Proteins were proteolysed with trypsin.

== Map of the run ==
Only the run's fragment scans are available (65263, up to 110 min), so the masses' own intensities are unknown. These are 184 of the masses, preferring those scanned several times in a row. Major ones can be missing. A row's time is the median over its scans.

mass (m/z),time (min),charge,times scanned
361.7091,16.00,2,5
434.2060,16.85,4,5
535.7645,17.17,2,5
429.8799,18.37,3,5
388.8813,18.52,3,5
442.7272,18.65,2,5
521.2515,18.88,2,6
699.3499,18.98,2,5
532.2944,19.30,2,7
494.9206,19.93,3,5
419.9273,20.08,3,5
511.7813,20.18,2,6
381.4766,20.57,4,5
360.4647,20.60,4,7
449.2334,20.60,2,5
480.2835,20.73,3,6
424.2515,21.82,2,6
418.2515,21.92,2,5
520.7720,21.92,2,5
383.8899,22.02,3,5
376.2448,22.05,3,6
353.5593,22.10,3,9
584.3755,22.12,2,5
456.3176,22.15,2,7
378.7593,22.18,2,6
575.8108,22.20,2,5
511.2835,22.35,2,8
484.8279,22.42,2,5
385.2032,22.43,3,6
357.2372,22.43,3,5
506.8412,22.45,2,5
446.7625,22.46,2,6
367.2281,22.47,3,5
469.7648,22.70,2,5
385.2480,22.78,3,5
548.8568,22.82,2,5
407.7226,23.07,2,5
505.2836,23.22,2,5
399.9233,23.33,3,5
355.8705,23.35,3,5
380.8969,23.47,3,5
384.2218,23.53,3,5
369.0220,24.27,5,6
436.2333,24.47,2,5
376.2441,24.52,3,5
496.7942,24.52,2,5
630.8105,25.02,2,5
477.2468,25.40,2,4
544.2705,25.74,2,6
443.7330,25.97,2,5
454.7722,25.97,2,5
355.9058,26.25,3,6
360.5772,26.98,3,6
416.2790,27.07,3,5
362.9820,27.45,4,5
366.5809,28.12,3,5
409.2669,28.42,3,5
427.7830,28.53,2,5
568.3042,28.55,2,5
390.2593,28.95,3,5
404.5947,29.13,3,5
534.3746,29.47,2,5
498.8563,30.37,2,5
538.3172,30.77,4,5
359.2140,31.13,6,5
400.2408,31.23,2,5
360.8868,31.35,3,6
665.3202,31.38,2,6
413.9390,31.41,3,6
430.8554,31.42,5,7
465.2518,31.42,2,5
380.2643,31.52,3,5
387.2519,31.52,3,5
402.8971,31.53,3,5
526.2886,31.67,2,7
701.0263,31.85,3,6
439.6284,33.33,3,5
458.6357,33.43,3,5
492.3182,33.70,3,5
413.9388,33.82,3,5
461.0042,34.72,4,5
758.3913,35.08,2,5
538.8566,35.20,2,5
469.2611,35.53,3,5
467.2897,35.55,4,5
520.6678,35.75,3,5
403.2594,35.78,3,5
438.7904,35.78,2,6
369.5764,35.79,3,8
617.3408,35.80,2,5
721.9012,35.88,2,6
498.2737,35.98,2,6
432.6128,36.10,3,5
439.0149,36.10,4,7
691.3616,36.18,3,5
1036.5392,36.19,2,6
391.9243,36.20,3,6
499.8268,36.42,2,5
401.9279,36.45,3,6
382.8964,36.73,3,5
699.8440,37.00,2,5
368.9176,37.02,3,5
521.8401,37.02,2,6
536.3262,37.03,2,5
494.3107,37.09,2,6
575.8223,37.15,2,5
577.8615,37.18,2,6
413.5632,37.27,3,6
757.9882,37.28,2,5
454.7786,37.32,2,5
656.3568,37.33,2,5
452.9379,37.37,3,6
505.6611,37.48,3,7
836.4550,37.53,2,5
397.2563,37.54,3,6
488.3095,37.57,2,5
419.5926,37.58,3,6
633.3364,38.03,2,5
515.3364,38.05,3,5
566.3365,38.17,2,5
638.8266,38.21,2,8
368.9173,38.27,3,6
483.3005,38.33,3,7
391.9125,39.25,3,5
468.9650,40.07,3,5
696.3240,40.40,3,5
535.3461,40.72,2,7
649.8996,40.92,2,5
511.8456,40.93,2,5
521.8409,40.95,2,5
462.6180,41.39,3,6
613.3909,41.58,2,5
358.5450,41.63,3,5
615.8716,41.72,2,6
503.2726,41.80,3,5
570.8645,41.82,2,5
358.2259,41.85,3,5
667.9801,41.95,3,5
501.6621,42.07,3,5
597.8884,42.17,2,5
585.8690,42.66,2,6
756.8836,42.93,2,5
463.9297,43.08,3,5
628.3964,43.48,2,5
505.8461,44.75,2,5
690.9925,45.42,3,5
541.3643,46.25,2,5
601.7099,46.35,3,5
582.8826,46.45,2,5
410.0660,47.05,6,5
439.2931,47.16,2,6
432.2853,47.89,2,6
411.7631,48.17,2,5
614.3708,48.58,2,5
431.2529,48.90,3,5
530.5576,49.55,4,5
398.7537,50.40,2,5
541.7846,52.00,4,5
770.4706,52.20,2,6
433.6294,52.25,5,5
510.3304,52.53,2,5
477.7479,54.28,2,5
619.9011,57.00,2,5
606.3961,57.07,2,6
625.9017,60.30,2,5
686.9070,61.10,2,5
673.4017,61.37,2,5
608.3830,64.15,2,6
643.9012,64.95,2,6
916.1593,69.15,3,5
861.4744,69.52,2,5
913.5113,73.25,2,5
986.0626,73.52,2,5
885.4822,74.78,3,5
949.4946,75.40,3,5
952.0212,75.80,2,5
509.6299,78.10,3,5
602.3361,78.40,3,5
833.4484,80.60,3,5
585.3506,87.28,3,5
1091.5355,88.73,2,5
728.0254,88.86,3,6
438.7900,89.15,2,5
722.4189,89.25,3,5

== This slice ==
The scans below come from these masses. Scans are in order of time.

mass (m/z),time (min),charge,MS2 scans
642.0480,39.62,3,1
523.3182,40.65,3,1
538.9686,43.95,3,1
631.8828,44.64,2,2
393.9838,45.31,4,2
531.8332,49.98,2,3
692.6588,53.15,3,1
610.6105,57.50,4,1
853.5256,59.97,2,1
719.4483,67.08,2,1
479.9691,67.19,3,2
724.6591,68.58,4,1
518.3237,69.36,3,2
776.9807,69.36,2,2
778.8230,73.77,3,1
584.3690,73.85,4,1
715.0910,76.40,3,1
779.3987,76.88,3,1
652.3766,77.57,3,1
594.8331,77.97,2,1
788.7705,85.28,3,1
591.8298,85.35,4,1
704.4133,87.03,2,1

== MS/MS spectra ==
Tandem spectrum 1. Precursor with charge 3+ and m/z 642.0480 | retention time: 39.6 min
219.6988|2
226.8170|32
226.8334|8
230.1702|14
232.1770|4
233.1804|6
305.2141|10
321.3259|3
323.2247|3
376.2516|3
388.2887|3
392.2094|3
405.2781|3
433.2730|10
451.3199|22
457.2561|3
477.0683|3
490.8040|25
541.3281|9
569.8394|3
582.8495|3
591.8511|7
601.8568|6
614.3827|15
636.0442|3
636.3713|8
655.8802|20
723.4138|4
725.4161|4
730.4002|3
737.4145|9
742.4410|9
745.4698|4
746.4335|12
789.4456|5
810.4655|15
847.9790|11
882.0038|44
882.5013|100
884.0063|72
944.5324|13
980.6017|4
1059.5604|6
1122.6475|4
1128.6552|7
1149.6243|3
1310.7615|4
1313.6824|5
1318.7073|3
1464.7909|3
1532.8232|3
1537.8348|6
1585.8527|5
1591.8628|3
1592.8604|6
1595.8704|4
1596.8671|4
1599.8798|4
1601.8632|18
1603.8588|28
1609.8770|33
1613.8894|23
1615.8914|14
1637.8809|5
First choice: (tmtpro)-QK(tmtpro)DTTQYK(tmtpro), probability 0.99
Assigned peaks: 451.3199 y1+ +K(tmtpro), 614.3827 y2+ +Y, 742.4410 y3+ +Q, 944.5324 y5+ +TT, 1059.5604 y6+ +D, 746.4335 y7++ +K(tmtpro), 433.2730 b1+ +(tmtpro)-Q, 980.6017 b3+ +K(tmtpro)D, 490.8040 b3++, 541.3281 b4++ +T, 591.8511 b5++ +T, 1310.7615 b6+ +Q, 655.8802 b6++, 737.4145 b7++ +Y, 725.4161 y3-NH3+, 582.8495 b5-H2O++, 405.2781 a1+, 636.0442 precursor-H2O+++, 636.3713 precursor-NH3+++, 305.2141 tag ion

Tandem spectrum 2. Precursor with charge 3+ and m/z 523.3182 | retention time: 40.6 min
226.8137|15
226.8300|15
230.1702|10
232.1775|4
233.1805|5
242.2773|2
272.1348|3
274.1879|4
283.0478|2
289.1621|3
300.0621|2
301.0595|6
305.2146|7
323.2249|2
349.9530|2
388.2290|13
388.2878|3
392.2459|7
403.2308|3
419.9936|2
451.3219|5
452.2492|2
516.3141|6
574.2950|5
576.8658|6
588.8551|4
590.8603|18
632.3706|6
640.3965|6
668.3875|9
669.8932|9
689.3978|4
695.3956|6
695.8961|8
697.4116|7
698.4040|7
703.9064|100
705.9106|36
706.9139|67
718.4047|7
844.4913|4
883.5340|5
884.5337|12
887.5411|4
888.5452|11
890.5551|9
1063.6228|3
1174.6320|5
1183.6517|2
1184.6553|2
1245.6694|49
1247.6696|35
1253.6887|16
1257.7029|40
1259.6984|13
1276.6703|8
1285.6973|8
First choice: (tmtpro)-SLGK(tmtpro)GEVGGR, probability 0.55; alternatively (tmtpro)-SIGK(tmtpro)GEVGGR, probability 0.30
Assigned peaks for the first candidate: 289.1621 y3+ +GGR, 388.2290 y4+ +V, 574.2950 y6+ +GE, 1063.6228 y8+ +GK(tmtpro), 588.8551 y9++ +L, 392.2459 b1+ +(tmtpro)-S, 590.8603 b6++, 640.3965 b7++ +V, 697.4116 b9++ +GG, 272.1348 y3-NH3+, 305.2146 tag ion

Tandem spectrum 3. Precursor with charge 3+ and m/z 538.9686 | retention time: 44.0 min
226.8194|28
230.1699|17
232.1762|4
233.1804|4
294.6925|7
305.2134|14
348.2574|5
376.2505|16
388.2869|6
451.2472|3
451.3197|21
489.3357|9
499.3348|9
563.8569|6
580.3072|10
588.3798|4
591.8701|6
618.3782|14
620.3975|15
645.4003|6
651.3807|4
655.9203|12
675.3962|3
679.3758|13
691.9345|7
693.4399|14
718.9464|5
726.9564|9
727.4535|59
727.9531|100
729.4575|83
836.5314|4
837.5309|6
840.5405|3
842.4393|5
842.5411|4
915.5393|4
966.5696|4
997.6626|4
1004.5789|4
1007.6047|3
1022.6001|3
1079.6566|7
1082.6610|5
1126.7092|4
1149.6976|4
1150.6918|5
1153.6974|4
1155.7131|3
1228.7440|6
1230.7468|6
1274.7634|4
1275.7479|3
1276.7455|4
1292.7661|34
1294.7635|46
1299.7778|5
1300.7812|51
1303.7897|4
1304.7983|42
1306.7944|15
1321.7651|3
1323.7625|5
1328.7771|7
First choice: (tmtpro)-MSGVYQGHK(tmtpro), probability 0.90
Assigned peaks: 451.3197 y1+ +K(tmtpro), 588.3798 y2+ +H, 294.6925 y2++, 645.4003 y3+ +G, 580.3072 b3+ +(tmtpro)-MSG, 679.3758 b4+ +V, 842.4393 b5+ +Y, 651.3807 a4+, 305.2134 tag ion

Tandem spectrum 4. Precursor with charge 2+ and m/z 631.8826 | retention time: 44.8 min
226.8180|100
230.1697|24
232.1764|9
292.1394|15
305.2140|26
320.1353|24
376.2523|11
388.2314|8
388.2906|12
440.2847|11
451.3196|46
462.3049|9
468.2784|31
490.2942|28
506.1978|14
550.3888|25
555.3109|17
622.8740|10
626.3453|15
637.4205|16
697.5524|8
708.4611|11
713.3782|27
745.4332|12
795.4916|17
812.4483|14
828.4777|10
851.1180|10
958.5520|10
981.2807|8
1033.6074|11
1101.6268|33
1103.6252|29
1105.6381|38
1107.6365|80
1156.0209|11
First choice: no peptide assigned

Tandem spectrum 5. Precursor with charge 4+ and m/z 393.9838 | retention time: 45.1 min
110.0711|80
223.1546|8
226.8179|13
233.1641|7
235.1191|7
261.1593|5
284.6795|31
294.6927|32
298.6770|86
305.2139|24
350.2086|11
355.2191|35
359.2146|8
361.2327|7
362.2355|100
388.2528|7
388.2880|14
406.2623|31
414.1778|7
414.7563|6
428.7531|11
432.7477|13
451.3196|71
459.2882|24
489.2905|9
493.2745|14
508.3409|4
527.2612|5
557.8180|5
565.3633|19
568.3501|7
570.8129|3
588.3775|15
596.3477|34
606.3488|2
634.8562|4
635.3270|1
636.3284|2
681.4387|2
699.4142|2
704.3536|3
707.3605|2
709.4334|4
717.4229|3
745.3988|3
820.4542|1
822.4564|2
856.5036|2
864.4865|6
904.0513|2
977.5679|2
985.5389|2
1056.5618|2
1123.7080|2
First choice: (tmtpro)-GPHIFEHK(tmtpro), probability 0.99
Assigned peaks: 451.3196 y1+ +K(tmtpro), 588.3775 y2+ +H, 294.6927 y2++, 717.4229 y3+ +E, 359.2146 y3++, 864.4865 y4+ +F, 432.7477 y4++, 977.5679 y5+ +I, 489.2905 y5++, 557.8180 y6++ +H, 606.3488 y7++ +P, 362.2355 b1+ +(tmtpro)-G, 459.2882 b2+ +P, 596.3477 b3+ +H, 298.6770 b3++, 709.4334 b4+ +I, 355.2191 b4++, 856.5036 b5+ +F, 428.7531 b5++, 985.5389 b6+ +E, 493.2745 b6++, 699.4142 y3-H2O+, 350.2086 y3-H2O++, 568.3501 a3+, 681.4387 a4+, 233.1641 int. IF-CO, 235.1191 int. PH, 261.1593 int. IF, 414.1778 int. FEH, 527.2612 int. HIFE, 110.0711 immonium H, 305.2139 tag ion

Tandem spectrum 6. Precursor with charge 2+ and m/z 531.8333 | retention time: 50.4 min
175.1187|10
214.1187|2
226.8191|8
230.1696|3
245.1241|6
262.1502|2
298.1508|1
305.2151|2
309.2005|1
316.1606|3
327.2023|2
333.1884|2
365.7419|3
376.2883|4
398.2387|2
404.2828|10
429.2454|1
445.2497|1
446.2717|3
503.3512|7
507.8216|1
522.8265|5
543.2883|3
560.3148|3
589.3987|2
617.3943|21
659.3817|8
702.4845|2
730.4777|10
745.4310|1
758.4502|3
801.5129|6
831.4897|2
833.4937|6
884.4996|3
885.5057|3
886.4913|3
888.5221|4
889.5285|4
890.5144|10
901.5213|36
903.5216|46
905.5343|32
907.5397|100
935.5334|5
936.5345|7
First choice: (tmtpro)-VVNLASR, probability 0.99
Assigned peaks: 175.1187 y1+ +R, 262.1502 y2+ +S, 333.1884 y3+ +A, 446.2717 y4+ +L, 560.3148 y5+ +N, 659.3817 y6+ +V, 404.2828 b1+ +(tmtpro)-V, 503.3512 b2+ +V, 617.3943 b3+ +N, 730.4777 b4+ +L, 801.5129 b5+ +A, 245.1241 y2-NH3+, 316.1606 y3-NH3+, 429.2454 y4-NH3+, 543.2883 y5-NH3+, 376.2883 a1+, 589.3987 a3+, 702.4845 a4+, 522.8265 precursor-H2O++, 327.2023 int. VNL, 398.2387 int. VNLA, 305.2151 tag ion

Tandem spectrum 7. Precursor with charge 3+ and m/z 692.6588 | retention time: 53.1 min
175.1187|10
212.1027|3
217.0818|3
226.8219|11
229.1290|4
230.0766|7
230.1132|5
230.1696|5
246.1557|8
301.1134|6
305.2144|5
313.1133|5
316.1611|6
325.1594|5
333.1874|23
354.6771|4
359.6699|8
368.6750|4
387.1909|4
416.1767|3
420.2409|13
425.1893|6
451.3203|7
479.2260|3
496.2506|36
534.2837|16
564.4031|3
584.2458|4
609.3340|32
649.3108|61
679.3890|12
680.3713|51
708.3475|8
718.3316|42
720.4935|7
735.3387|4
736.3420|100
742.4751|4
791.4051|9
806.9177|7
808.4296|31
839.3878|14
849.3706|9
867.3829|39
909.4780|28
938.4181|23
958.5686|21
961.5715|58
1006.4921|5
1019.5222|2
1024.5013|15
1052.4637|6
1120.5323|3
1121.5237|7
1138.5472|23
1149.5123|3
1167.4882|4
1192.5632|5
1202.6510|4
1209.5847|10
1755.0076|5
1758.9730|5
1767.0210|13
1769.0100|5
First choice: (tmtpro)-DNDSMANDTQALYSAR, probability 0.99
Assigned peaks: 175.1187 y1+ +R, 246.1557 y2+ +A, 333.1874 y3+ +S, 496.2506 y4+ +Y, 609.3340 y5+ +L, 680.3713 y6+ +A, 808.4296 y7+ +Q, 909.4780 y8+ +T, 1024.5013 y9+ +D, 1138.5472 y10+ +N, 1209.5847 y11+ +A, 420.2409 b1+ +(tmtpro)-D, 534.2837 b2+ +N, 649.3108 b3+ +D, 736.3420 b4+ +S, 867.3829 b5+ +M, 938.4181 b6+ +A, 1052.4637 b7+ +N, 1167.4882 b8+ +D, 229.1290 y2-NH3+, 316.1611 y3-NH3+, 479.2260 y4-NH3+, 791.4051 y7-NH3+, 1006.4921 y9-H2O+, 1120.5323 y10-H2O+, 1121.5237 y10-NH3+, 1192.5632 y11-NH3+, 718.3316 b4-H2O+, 849.3706 b5-H2O+, 708.3475 a4+, 839.3878 a5+, 212.1027 int. TQ-H2O, 217.0818 int. DT, 230.0766 int. ND, 230.1132 int. TQ, 301.1134 int. AND, 416.1767 int. DTQA, 305.2144 tag ion

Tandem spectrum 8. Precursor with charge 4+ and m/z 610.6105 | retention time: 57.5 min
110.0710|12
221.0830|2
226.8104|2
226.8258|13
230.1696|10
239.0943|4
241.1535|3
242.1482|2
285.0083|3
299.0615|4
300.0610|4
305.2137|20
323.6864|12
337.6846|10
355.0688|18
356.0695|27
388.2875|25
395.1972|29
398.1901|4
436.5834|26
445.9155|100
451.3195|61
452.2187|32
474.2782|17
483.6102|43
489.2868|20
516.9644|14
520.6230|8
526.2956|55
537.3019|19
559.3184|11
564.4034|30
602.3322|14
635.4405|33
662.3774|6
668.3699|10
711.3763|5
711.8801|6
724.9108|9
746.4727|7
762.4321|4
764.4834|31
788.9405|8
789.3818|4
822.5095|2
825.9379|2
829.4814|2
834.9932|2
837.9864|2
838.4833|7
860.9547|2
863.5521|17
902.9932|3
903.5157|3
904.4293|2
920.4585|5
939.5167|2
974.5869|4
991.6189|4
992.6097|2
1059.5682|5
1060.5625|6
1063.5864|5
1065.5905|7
First choice: (tmtpro)-MTHDNK(tmtpro)LQVEAIK(tmtpro), probability 0.99
Assigned peaks: 451.3195 y1+ +K(tmtpro), 564.4034 y2+ +I, 635.4405 y3+ +A, 764.4834 y4+ +E, 863.5521 y5+ +V, 991.6189 y6+ +Q, 537.3019 b2+ +(tmtpro)-MT, 337.6846 b3++ +H, 789.3818 b4+ +D, 395.1972 b4++, 452.2187 b5++ +N, 668.3699 b6++ +K(tmtpro), 445.9155 b6+++, 724.9108 b7++ +L, 483.6102 b7+++, 788.9405 b8++ +Q, 526.2956 b8+++, 559.3184 b9+++ +V, 902.9932 b10++ +E, 602.3322 b10+++, 746.4727 y4-H2O+, 974.5869 y6-NH3+, 242.1482 int. LQ, 662.3774 int. DNK(tmtpro), 110.0710 immonium H, 305.2137 tag ion

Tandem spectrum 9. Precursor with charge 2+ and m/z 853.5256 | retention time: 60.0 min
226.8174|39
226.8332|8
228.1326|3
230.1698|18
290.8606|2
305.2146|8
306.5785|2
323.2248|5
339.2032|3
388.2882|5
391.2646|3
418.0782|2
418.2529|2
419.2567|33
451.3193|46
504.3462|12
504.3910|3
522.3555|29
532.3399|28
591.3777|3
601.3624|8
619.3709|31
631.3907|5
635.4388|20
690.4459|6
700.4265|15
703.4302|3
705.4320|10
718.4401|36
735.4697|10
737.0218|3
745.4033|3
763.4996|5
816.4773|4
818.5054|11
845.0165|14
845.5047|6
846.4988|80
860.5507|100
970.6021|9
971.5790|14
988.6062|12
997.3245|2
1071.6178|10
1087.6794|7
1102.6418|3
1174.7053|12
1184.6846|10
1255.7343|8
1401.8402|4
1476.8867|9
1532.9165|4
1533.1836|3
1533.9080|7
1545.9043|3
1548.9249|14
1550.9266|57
First choice: (tmtpro)-NISVQPQLAK(tmtpro), probability 0.99
Assigned peaks: 451.3193 y1+ +K(tmtpro), 522.3555 y2+ +A, 635.4388 y3+ +L, 763.4996 y4+ +Q, 860.5507 y5+ +P, 988.6062 y6+ +Q, 1087.6794 y7+ +V, 1174.7053 y8+ +S, 419.2567 b1+ +(tmtpro)-N, 532.3399 b2+ +I, 619.3709 b3+ +S, 718.4401 b4+ +V, 846.4988 b5+ +Q, 1071.6178 b7+ +PQ, 1184.6846 b8+ +L, 1255.7343 b9+ +A, 971.5790 y6-NH3+, 601.3624 b3-H2O+, 700.4265 b4-H2O+, 391.2646 a1+, 504.3462 a2+, 591.3777 a3+, 690.4459 a4+, 818.5054 a5+, 845.0165 precursor-NH3++, 228.1326 int. VQ, 339.2032 int. PQL, 305.2146 tag ion

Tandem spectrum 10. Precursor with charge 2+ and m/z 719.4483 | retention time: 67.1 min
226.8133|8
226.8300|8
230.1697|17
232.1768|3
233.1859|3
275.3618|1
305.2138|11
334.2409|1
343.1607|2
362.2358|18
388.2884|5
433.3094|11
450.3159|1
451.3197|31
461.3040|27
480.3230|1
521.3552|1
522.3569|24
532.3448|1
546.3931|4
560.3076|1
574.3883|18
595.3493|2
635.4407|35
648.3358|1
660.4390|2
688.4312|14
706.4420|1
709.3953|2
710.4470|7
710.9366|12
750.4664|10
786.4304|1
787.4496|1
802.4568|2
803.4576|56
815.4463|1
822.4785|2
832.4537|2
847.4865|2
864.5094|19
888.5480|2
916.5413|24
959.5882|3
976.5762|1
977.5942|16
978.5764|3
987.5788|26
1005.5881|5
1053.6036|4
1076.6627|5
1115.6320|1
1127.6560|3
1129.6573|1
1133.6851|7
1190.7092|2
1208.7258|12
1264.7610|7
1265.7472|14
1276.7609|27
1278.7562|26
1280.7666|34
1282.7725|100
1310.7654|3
First choice: (tmtpro)-GVLNDLAK(tmtpro), probability 0.95
Assigned peaks: 451.3197 y1+ +K(tmtpro), 522.3569 y2+ +A, 635.4407 y3+ +L, 750.4664 y4+ +D, 864.5094 y5+ +N, 977.5942 y6+ +L, 1076.6627 y7+ +V, 362.2358 b1+ +(tmtpro)-G, 461.3040 b2+ +V, 574.3883 b3+ +L, 688.4312 b4+ +N, 803.4576 b5+ +D, 916.5413 b6+ +L, 987.5788 b7+ +A, 847.4865 y5-NH3+, 959.5882 y6-H2O+, 786.4304 b5-NH3+, 334.2409 a1+, 433.3094 a2+, 546.3931 a3+, 660.4390 a4+, 888.5480 a6+, 710.4470 precursor-H2O++, 710.9366 precursor-NH3++, 343.1607 int. LND, 305.2138 tag ion

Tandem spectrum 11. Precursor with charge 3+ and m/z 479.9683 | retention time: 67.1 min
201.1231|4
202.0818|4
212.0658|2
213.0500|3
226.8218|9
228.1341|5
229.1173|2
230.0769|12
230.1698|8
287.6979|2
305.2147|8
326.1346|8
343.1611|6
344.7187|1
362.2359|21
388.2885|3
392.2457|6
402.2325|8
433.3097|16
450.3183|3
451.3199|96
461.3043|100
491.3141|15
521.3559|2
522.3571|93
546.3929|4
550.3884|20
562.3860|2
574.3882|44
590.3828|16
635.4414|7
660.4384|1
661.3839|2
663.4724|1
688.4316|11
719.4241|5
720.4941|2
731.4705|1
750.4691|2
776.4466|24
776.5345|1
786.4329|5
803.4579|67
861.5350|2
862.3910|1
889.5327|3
Same neutral mass as scan 10, in a different charge state and at about the same time. The peaks in common include that scan's b2+, b3+, b4+, b5+, y1+, y2+, y3+ and y4+.
First choice: (tmtpro)-GVLNDLAK(tmtpro), probability 0.95
Assigned peaks: 451.3199 y1+ +K(tmtpro), 522.3571 y2+ +A, 635.4414 y3+ +L, 750.4691 y4+ +D, 362.2359 b1+ +(tmtpro)-G, 461.3043 b2+ +V, 574.3882 b3+ +L, 688.4316 b4+ +N, 803.4579 b5+ +D, 786.4329 b5-NH3+, 433.3097 a2+, 546.3929 a3+, 660.4384 a4+, 201.1231 int. DL-CO, 202.0818 int. ND-CO, 228.1341 int. LN, 229.1173 int. DL, 230.0769 int. ND, 343.1611 int. LND, 305.2147 tag ion

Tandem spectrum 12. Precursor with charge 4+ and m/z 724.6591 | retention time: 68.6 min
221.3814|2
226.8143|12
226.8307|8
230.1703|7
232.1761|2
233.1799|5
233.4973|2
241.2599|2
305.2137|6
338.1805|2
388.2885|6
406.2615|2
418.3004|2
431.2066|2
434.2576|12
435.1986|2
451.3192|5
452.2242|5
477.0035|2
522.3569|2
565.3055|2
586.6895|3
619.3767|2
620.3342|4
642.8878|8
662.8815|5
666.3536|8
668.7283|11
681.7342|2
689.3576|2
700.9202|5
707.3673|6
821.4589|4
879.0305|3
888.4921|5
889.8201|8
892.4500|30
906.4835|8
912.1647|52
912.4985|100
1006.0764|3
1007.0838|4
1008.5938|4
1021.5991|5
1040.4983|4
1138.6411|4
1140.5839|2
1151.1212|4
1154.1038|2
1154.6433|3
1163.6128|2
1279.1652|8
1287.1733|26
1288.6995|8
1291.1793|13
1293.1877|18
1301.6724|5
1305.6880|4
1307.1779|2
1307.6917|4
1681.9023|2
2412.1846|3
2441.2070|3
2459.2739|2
First choice: (tmtpro)-EWSFGEVK(tmtpro)K(tmtpro)PETINYR, probability 0.99
Assigned peaks: 338.1805 y2+ +YR, 452.2242 y3+ +N, 565.3055 y4+ +I, 666.3536 y5+ +T, 892.4500 y7+ +PE, 662.8815 y8++ +K(tmtpro), 879.0305 y9++ +K(tmtpro), 619.3767 y10+++ +V, 1021.5991 y12++ +GE, 1138.6411 y14++ +SF, 821.4589 y15+++ +W, 434.2576 b1+ +(tmtpro)-E, 620.3342 b2+ +W, 707.3673 b3+ +S, 1040.4983 b6+ +FGE, 668.7283 b9+++ +VK(tmtpro)K(tmtpro), 435.1986 y3-NH3+, 689.3576 b3-H2O+, 406.2615 a1+, 305.2137 tag ion

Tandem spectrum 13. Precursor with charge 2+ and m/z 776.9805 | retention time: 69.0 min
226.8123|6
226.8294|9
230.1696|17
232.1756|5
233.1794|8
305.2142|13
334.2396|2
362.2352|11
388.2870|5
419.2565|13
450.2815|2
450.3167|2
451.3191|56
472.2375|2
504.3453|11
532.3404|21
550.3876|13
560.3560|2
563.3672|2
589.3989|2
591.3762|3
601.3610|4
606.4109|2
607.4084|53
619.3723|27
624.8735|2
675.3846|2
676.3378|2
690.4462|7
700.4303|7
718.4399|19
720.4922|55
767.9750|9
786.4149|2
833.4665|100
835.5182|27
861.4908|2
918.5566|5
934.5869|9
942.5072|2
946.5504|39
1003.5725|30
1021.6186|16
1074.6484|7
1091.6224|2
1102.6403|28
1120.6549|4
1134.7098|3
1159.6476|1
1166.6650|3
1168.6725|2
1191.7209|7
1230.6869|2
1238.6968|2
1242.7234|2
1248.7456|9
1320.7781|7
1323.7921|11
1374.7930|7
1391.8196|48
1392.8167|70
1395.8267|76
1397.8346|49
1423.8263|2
First choice: (tmtpro)-GGLSVDIGVK(tmtpro), probability 0.99
Assigned peaks: 451.3191 y1+ +K(tmtpro), 550.3876 y2+ +V, 607.4084 y3+ +G, 720.4922 y4+ +I, 835.5182 y5+ +D, 934.5869 y6+ +V, 1021.6186 y7+ +S, 1134.7098 y8+ +L, 1191.7209 y9+ +G, 362.2352 b1+ +(tmtpro)-G, 419.2565 b2+ +G, 532.3404 b3+ +L, 619.3723 b4+ +S, 718.4399 b5+ +V, 833.4665 b6+ +D, 946.5504 b7+ +I, 1003.5725 b8+ +G, 1102.6403 b9+ +V, 589.3989 y3-H2O+, 601.3610 b4-H2O+, 700.4303 b5-H2O+, 334.2396 a1+, 504.3453 a3+, 591.3762 a4+, 690.4462 a5+, 918.5566 a7+, 1074.6484 a9+, 767.9750 precursor-H2O++, 305.2142 tag ion

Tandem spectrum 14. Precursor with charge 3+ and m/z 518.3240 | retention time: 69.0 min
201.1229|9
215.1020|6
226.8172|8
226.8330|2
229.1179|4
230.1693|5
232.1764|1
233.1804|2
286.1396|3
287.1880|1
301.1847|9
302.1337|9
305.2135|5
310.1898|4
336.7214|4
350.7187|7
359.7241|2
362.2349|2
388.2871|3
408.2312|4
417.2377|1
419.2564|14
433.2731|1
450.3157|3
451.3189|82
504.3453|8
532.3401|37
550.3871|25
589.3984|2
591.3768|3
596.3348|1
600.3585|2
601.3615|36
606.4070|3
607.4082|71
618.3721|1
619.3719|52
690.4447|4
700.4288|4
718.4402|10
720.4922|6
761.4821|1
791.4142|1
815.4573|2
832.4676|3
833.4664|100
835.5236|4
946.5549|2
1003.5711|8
The same neutral mass as scan 13, in a different charge state and at about the same time. Recurring here: that scan's b6+, b7+, b8+, y1+, y2+, y3+, y4+ and y5+.
First choice: (tmtpro)-GGLSVDIGVK(tmtpro), probability 0.99
Assigned peaks: 451.3189 y1+ +K(tmtpro), 550.3871 y2+ +V, 607.4082 y3+ +G, 720.4922 y4+ +I, 835.5236 y5+ +D, 362.2349 b1+ +(tmtpro)-G, 419.2564 b2+ +G, 532.3401 b3+ +L, 619.3719 b4+ +S, 718.4402 b5+ +V, 833.4664 b6+ +D, 946.5549 b7+ +I, 1003.5711 b8+ +G, 589.3984 y3-H2O+, 601.3615 b4-H2O+, 700.4288 b5-H2O+, 815.4573 b6-H2O+, 504.3453 a3+, 591.3768 a4+, 690.4447 a5+, 201.1229 int. LS, 215.1020 int. VD, 229.1179 int. DI, 286.1396 int. DIG, 302.1337 int. SVD, 305.2135 tag ion

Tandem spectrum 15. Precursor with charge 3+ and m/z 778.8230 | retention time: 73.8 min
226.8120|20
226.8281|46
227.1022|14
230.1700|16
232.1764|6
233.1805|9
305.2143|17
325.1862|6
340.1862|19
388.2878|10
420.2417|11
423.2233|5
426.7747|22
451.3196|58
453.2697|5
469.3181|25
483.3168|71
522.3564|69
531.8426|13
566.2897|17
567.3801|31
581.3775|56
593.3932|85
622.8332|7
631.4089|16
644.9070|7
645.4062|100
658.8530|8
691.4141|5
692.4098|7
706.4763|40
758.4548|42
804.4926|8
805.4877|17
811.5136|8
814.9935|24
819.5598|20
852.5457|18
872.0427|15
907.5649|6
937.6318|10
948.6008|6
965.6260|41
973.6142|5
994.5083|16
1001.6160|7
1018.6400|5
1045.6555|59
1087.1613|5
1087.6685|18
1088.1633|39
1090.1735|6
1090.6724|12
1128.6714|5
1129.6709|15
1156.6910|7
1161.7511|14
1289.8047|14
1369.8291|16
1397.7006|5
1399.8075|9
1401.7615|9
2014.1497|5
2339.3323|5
First choice: (tmtpro)-DK(tmtpro)IPVQPELLAAK(tmtpro), probability 0.99
Assigned peaks: 451.3196 y1+ +K(tmtpro), 522.3564 y2+ +A, 593.3932 y3+ +A, 706.4763 y4+ +L, 819.5598 y5+ +L, 948.6008 y6+ +E, 1045.6555 y7+ +P, 1369.8291 y10+ +PVQ, 420.2417 b1+ +(tmtpro)-D, 852.5457 b2+ +K(tmtpro), 426.7747 b2++, 965.6260 b3+ +I, 483.3168 b3++, 531.8426 b4++ +P, 1161.7511 b5+ +V, 581.3775 b5++, 1289.8047 b6+ +Q, 645.4062 b6++, 758.4548 b8++ +PE, 814.9935 b9++ +L, 1156.6910 y8-NH3+, 937.6318 a3+, 227.1022 int. PE, 325.1862 int. PVQ, 340.1862 int. PEL, 453.2697 int. PELL, 305.2143 tag ion

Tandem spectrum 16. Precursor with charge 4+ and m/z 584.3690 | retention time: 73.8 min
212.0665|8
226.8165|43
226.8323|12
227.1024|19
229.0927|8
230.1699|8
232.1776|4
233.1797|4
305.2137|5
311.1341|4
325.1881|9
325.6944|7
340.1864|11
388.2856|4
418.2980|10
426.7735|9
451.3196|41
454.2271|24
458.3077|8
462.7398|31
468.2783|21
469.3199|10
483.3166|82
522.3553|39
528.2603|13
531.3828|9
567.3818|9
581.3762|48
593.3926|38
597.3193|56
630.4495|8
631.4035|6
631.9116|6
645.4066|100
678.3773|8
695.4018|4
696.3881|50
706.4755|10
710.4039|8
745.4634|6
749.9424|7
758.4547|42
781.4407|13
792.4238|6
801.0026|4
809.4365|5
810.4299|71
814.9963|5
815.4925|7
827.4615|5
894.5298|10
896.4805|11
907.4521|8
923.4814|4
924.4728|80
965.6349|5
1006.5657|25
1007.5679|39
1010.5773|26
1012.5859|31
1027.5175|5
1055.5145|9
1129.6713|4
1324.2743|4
Same neutral mass as scan 15, at another charge and at about the same time. Recurring here: that scan's b5++, b6++, b8++, b9++, y1+, y2+, y3+ and y4+.
First choice: (tmtpro)-DK(tmtpro)IPVQPELLAAK(tmtpro), probability 0.99
Assigned peaks: 451.3196 y1+ +K(tmtpro), 522.3553 y2+ +A, 593.3926 y3+ +A, 706.4755 y4+ +L, 426.7735 b2++ +(tmtpro)-DK(tmtpro), 965.6349 b3+ +I, 483.3166 b3++, 581.3762 b5++ +PV, 645.4066 b6++ +Q, 758.4547 b8++ +PE, 814.9963 b9++ +L, 749.9424 b8-NH3++, 325.1881 int. PVQ, 340.1864 int. PEL, 454.2271 int. VQPE, 305.2137 tag ion, 815.4925 b9++ iso1
Likely also present: (tmtpro)-YLEALVR/2 at m/z 584.36, with 458.3077 y4+, 710.4039 b3+, 781.4407 b4+, 894.5298 b5+

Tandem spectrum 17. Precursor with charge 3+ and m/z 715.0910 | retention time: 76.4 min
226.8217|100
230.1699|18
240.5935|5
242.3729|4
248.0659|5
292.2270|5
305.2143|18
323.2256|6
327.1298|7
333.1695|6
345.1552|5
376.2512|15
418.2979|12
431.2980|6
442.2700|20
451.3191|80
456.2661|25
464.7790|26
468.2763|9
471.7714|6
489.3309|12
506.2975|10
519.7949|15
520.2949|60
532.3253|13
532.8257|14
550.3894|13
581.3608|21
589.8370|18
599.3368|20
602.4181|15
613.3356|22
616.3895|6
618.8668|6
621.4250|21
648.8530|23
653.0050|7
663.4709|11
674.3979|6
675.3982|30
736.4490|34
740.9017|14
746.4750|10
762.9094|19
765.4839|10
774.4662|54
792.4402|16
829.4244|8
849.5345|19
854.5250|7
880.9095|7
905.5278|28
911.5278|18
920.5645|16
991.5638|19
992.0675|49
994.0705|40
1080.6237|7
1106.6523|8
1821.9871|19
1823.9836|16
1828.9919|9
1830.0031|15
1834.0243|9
First choice: (tmtpro)-ALLYSIN(deam)REDLVK(tmtpro), probability 0.99
Assigned peaks: 451.3191 y1+ +K(tmtpro), 550.3894 y2+ +V, 663.4709 y3+ +L, 532.3253 y6++ +RED, 589.8370 y7++ +N(deam), 376.2512 b1+ +(tmtpro)-A, 489.3309 b2+ +L, 602.4181 b3+ +L, 765.4839 b4+ +Y, 1080.6237 b7+ +SIN(deam), 618.8668 b8++ +R, 740.9017 b10++ +ED, 762.9094 y10-NH3++, 305.2143 tag ion, 532.8257 y6++ iso1

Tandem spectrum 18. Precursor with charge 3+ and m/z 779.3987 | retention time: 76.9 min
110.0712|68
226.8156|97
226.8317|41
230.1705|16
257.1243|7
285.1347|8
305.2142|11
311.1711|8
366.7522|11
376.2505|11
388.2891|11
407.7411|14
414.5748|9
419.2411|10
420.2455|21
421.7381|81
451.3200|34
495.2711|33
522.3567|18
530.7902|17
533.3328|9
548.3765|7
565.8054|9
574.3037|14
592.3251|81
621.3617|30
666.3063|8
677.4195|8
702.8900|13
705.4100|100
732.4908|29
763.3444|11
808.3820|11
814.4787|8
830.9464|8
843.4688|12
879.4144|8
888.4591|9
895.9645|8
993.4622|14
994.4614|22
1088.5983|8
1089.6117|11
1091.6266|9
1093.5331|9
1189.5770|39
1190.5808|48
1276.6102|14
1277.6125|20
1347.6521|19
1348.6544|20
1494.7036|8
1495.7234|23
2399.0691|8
First choice: (tmtpro)-ATDLHFASPVNAAAMMAASR, probability 0.99
Assigned peaks: 666.3063 y6+, 808.3820 y8+ +AA, 879.4144 y9+ +A, 993.4622 y10+ +N, 1189.5770 y12+ +PV, 1276.6102 y13+ +S, 1347.6521 y14+ +A, 1494.7036 y15+ +F, 376.2505 b1+ +(tmtpro)-A, 592.3251 b3+ +TD, 705.4100 b4+ +L, 421.7381 b5++ +H, 495.2711 b6++ +F, 530.7902 b7++ +A, 574.3037 b8++ +S, 257.1243 int. NAA, 285.1347 int. HF, 311.1711 int. PVN, 110.0712 immonium H, 305.2142 tag ion, 1190.5808 y12+ iso1, 1277.6125 y13+ iso1, 1348.6544 y14+ iso1

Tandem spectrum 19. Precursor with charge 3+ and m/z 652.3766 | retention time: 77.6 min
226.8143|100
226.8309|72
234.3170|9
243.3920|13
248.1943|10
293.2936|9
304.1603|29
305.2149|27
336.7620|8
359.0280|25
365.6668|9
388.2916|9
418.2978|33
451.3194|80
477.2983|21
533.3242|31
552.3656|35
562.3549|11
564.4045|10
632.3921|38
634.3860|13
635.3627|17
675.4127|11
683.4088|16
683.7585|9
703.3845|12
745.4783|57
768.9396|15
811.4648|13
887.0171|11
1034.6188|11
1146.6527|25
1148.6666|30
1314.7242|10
First choice: no peptide assigned

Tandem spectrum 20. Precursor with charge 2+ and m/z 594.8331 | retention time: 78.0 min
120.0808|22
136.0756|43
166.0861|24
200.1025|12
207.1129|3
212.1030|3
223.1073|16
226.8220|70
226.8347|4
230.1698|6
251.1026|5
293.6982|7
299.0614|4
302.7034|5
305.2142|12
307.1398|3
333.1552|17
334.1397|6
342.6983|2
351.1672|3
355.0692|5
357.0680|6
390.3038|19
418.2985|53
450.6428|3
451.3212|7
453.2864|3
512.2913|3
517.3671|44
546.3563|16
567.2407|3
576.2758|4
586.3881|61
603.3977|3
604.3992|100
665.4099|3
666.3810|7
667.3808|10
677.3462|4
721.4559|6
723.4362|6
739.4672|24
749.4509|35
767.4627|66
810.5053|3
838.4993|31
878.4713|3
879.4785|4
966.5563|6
First choice: (tmtpro)-IVSYAQGF, probability 0.99
Assigned peaks: 166.0861 y1+ +F, 223.1073 y2+ +G, 351.1672 y3+ +Q, 418.2985 b1+ +(tmtpro)-I, 517.3671 b2+ +V, 604.3992 b3+ +S, 767.4627 b4+ +Y, 838.4993 b5+ +A, 966.5563 b6+ +Q, 333.1552 y3-H2O+, 334.1397 y3-NH3+, 586.3881 b3-H2O+, 749.4509 b4-H2O+, 390.3038 a1+, 739.4672 a4+, 810.5053 a5+, 200.1025 int. AQ, 251.1026 int. SY, 120.0808 immonium F, 136.0756 immonium Y, 305.2142 tag ion

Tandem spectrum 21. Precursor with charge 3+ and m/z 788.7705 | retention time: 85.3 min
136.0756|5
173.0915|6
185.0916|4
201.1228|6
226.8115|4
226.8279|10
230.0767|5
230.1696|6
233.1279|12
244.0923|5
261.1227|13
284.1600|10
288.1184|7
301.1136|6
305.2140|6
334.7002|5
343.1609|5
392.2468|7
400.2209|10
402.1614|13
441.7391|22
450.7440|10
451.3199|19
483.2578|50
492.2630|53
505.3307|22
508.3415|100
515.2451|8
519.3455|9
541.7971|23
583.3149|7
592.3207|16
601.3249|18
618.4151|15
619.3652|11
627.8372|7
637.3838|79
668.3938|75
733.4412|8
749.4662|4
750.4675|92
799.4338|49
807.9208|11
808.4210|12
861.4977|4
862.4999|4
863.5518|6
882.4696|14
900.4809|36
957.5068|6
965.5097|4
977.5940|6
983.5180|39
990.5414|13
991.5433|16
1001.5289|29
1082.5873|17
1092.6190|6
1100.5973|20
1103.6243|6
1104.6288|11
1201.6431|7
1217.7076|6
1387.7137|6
First choice: (tmtpro)-SLYMTTVTADNILEGK(tmtpro), probability 0.99
Assigned peaks: 451.3199 y1+ +K(tmtpro), 508.3415 y2+ +G, 637.3838 y3+ +E, 750.4675 y4+ +L, 863.5518 y5+ +I, 977.5940 y6+ +N, 1092.6190 y7+ +D, 392.2468 b1+ +(tmtpro)-S, 505.3307 b2+ +L, 668.3938 b3+ +Y, 799.4338 b4+ +M, 900.4809 b5+ +T, 1001.5289 b6+ +T, 1100.5973 b7+ +V, 1201.6431 b8+ +T, 1387.7137 b10+ +AD, 733.4412 y4-NH3+, 882.4696 b5-H2O+, 983.5180 b6-H2O+, 1082.5873 b7-H2O+, 173.0915 int. TA, 201.1228 int. TV, 230.0767 int. DN, 288.1184 int. TAD, 301.1136 int. ADN, 343.1609 int. DNI, 402.1614 int. TADN, 136.0756 immonium Y, 305.2140 tag ion

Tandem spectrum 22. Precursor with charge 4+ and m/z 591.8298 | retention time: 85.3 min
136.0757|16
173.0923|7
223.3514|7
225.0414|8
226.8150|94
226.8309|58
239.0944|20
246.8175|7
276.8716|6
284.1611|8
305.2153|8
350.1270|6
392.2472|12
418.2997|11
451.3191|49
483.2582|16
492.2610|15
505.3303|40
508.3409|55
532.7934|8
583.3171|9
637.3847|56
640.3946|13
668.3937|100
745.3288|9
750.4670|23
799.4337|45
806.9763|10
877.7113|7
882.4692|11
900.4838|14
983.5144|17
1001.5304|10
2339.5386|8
The same neutral mass as scan 21, in a different charge state and at about the same time. The peaks in common include that scan's b3+, b4+, b5+, b6+, y1+, y2+, y3+ and y4+.
First choice: (tmtpro)-SLYMTTVTADNILEGK(tmtpro), probability 0.99
Assigned peaks: 451.3191 y1+ +K(tmtpro), 508.3409 y2+ +G, 637.3847 y3+ +E, 750.4670 y4+ +L, 392.2472 b1+ +(tmtpro)-S, 505.3303 b2+ +L, 668.3937 b3+ +Y, 799.4337 b4+ +M, 900.4838 b5+ +T, 1001.5304 b6+ +T, 882.4692 b5-H2O+, 983.5144 b6-H2O+, 640.3946 a3+, 173.0923 int. TA, 136.0757 immonium Y, 305.2153 tag ion

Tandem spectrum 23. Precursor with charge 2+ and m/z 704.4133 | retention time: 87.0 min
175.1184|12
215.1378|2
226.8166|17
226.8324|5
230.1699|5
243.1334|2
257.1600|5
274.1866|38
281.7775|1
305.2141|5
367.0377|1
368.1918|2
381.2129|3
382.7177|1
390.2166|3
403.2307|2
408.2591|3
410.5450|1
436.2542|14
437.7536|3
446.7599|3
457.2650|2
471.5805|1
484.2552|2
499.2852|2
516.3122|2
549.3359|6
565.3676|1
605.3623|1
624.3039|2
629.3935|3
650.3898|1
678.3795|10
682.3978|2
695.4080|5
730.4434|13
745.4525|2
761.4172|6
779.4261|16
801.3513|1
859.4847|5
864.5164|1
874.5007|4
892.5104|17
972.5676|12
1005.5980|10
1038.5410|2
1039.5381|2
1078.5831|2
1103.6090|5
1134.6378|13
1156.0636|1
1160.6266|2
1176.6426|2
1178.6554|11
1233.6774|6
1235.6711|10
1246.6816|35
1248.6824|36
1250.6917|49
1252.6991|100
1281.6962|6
First choice: (tmtpro)-MIETLLEVR, probability 0.99
Assigned peaks: 175.1184 y1+ +R, 274.1866 y2+ +V, 403.2307 y3+ +E, 516.3122 y4+ +L, 629.3935 y5+ +L, 730.4434 y6+ +T, 859.4847 y7+ +E, 972.5676 y8+ +I, 436.2542 b1+ +(tmtpro)-M, 549.3359 b2+ +I, 678.3795 b3+ +E, 779.4261 b4+ +T, 892.5104 b5+ +L, 1005.5980 b6+ +L, 1134.6378 b7+ +E, 257.1600 y2-NH3+, 499.2852 y4-NH3+, 761.4172 b4-H2O+, 874.5007 b5-H2O+, 408.2591 a1+, 650.3898 a3+, 864.5164 a5+, 695.4080 precursor-H2O++, 457.2650 int. IETL, 305.2141 tag ion

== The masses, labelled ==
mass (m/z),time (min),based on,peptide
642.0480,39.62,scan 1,(tmtpro)-QK(tmtpro)DTTQYK(tmtpro)
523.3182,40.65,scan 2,(tmtpro)-SLGK(tmtpro)GEVGGR (I or L uncertain)
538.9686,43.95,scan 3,(tmtpro)-MSGVYQGHK(tmtpro)
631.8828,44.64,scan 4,unlabelled
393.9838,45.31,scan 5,(tmtpro)-GPHIFEHK(tmtpro)
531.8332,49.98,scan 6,(tmtpro)-VVNLASR
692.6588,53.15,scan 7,(tmtpro)-DNDSMANDTQALYSAR
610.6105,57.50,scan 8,(tmtpro)-MTHDNK(tmtpro)LQVEAIK(tmtpro)
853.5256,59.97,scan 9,(tmtpro)-NISVQPQLAK(tmtpro)
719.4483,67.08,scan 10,(tmtpro)-GVLNDLAK(tmtpro)
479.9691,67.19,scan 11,(tmtpro)-GVLNDLAK(tmtpro)
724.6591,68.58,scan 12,(tmtpro)-EWSFGEVK(tmtpro)K(tmtpro)PETINYR
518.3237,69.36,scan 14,(tmtpro)-GGLSVDIGVK(tmtpro)
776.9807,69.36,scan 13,(tmtpro)-GGLSVDIGVK(tmtpro)
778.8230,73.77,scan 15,(tmtpro)-DK(tmtpro)IPVQPELLAAK(tmtpro)
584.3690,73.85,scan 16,(tmtpro)-DK(tmtpro)IPVQPELLAAK(tmtpro)
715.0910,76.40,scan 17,(tmtpro)-ALLYSIN(deam)REDLVK(tmtpro)
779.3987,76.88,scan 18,(tmtpro)-ATDLHFASPVNAAAMMAASR
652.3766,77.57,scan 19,unlabelled
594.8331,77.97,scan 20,(tmtpro)-IVSYAQGF
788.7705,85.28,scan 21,(tmtpro)-SLYMTTVTADNILEGK(tmtpro)
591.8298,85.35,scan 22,(tmtpro)-SLYMTTVTADNILEGK(tmtpro)
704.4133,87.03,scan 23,(tmtpro)-MIETLLEVR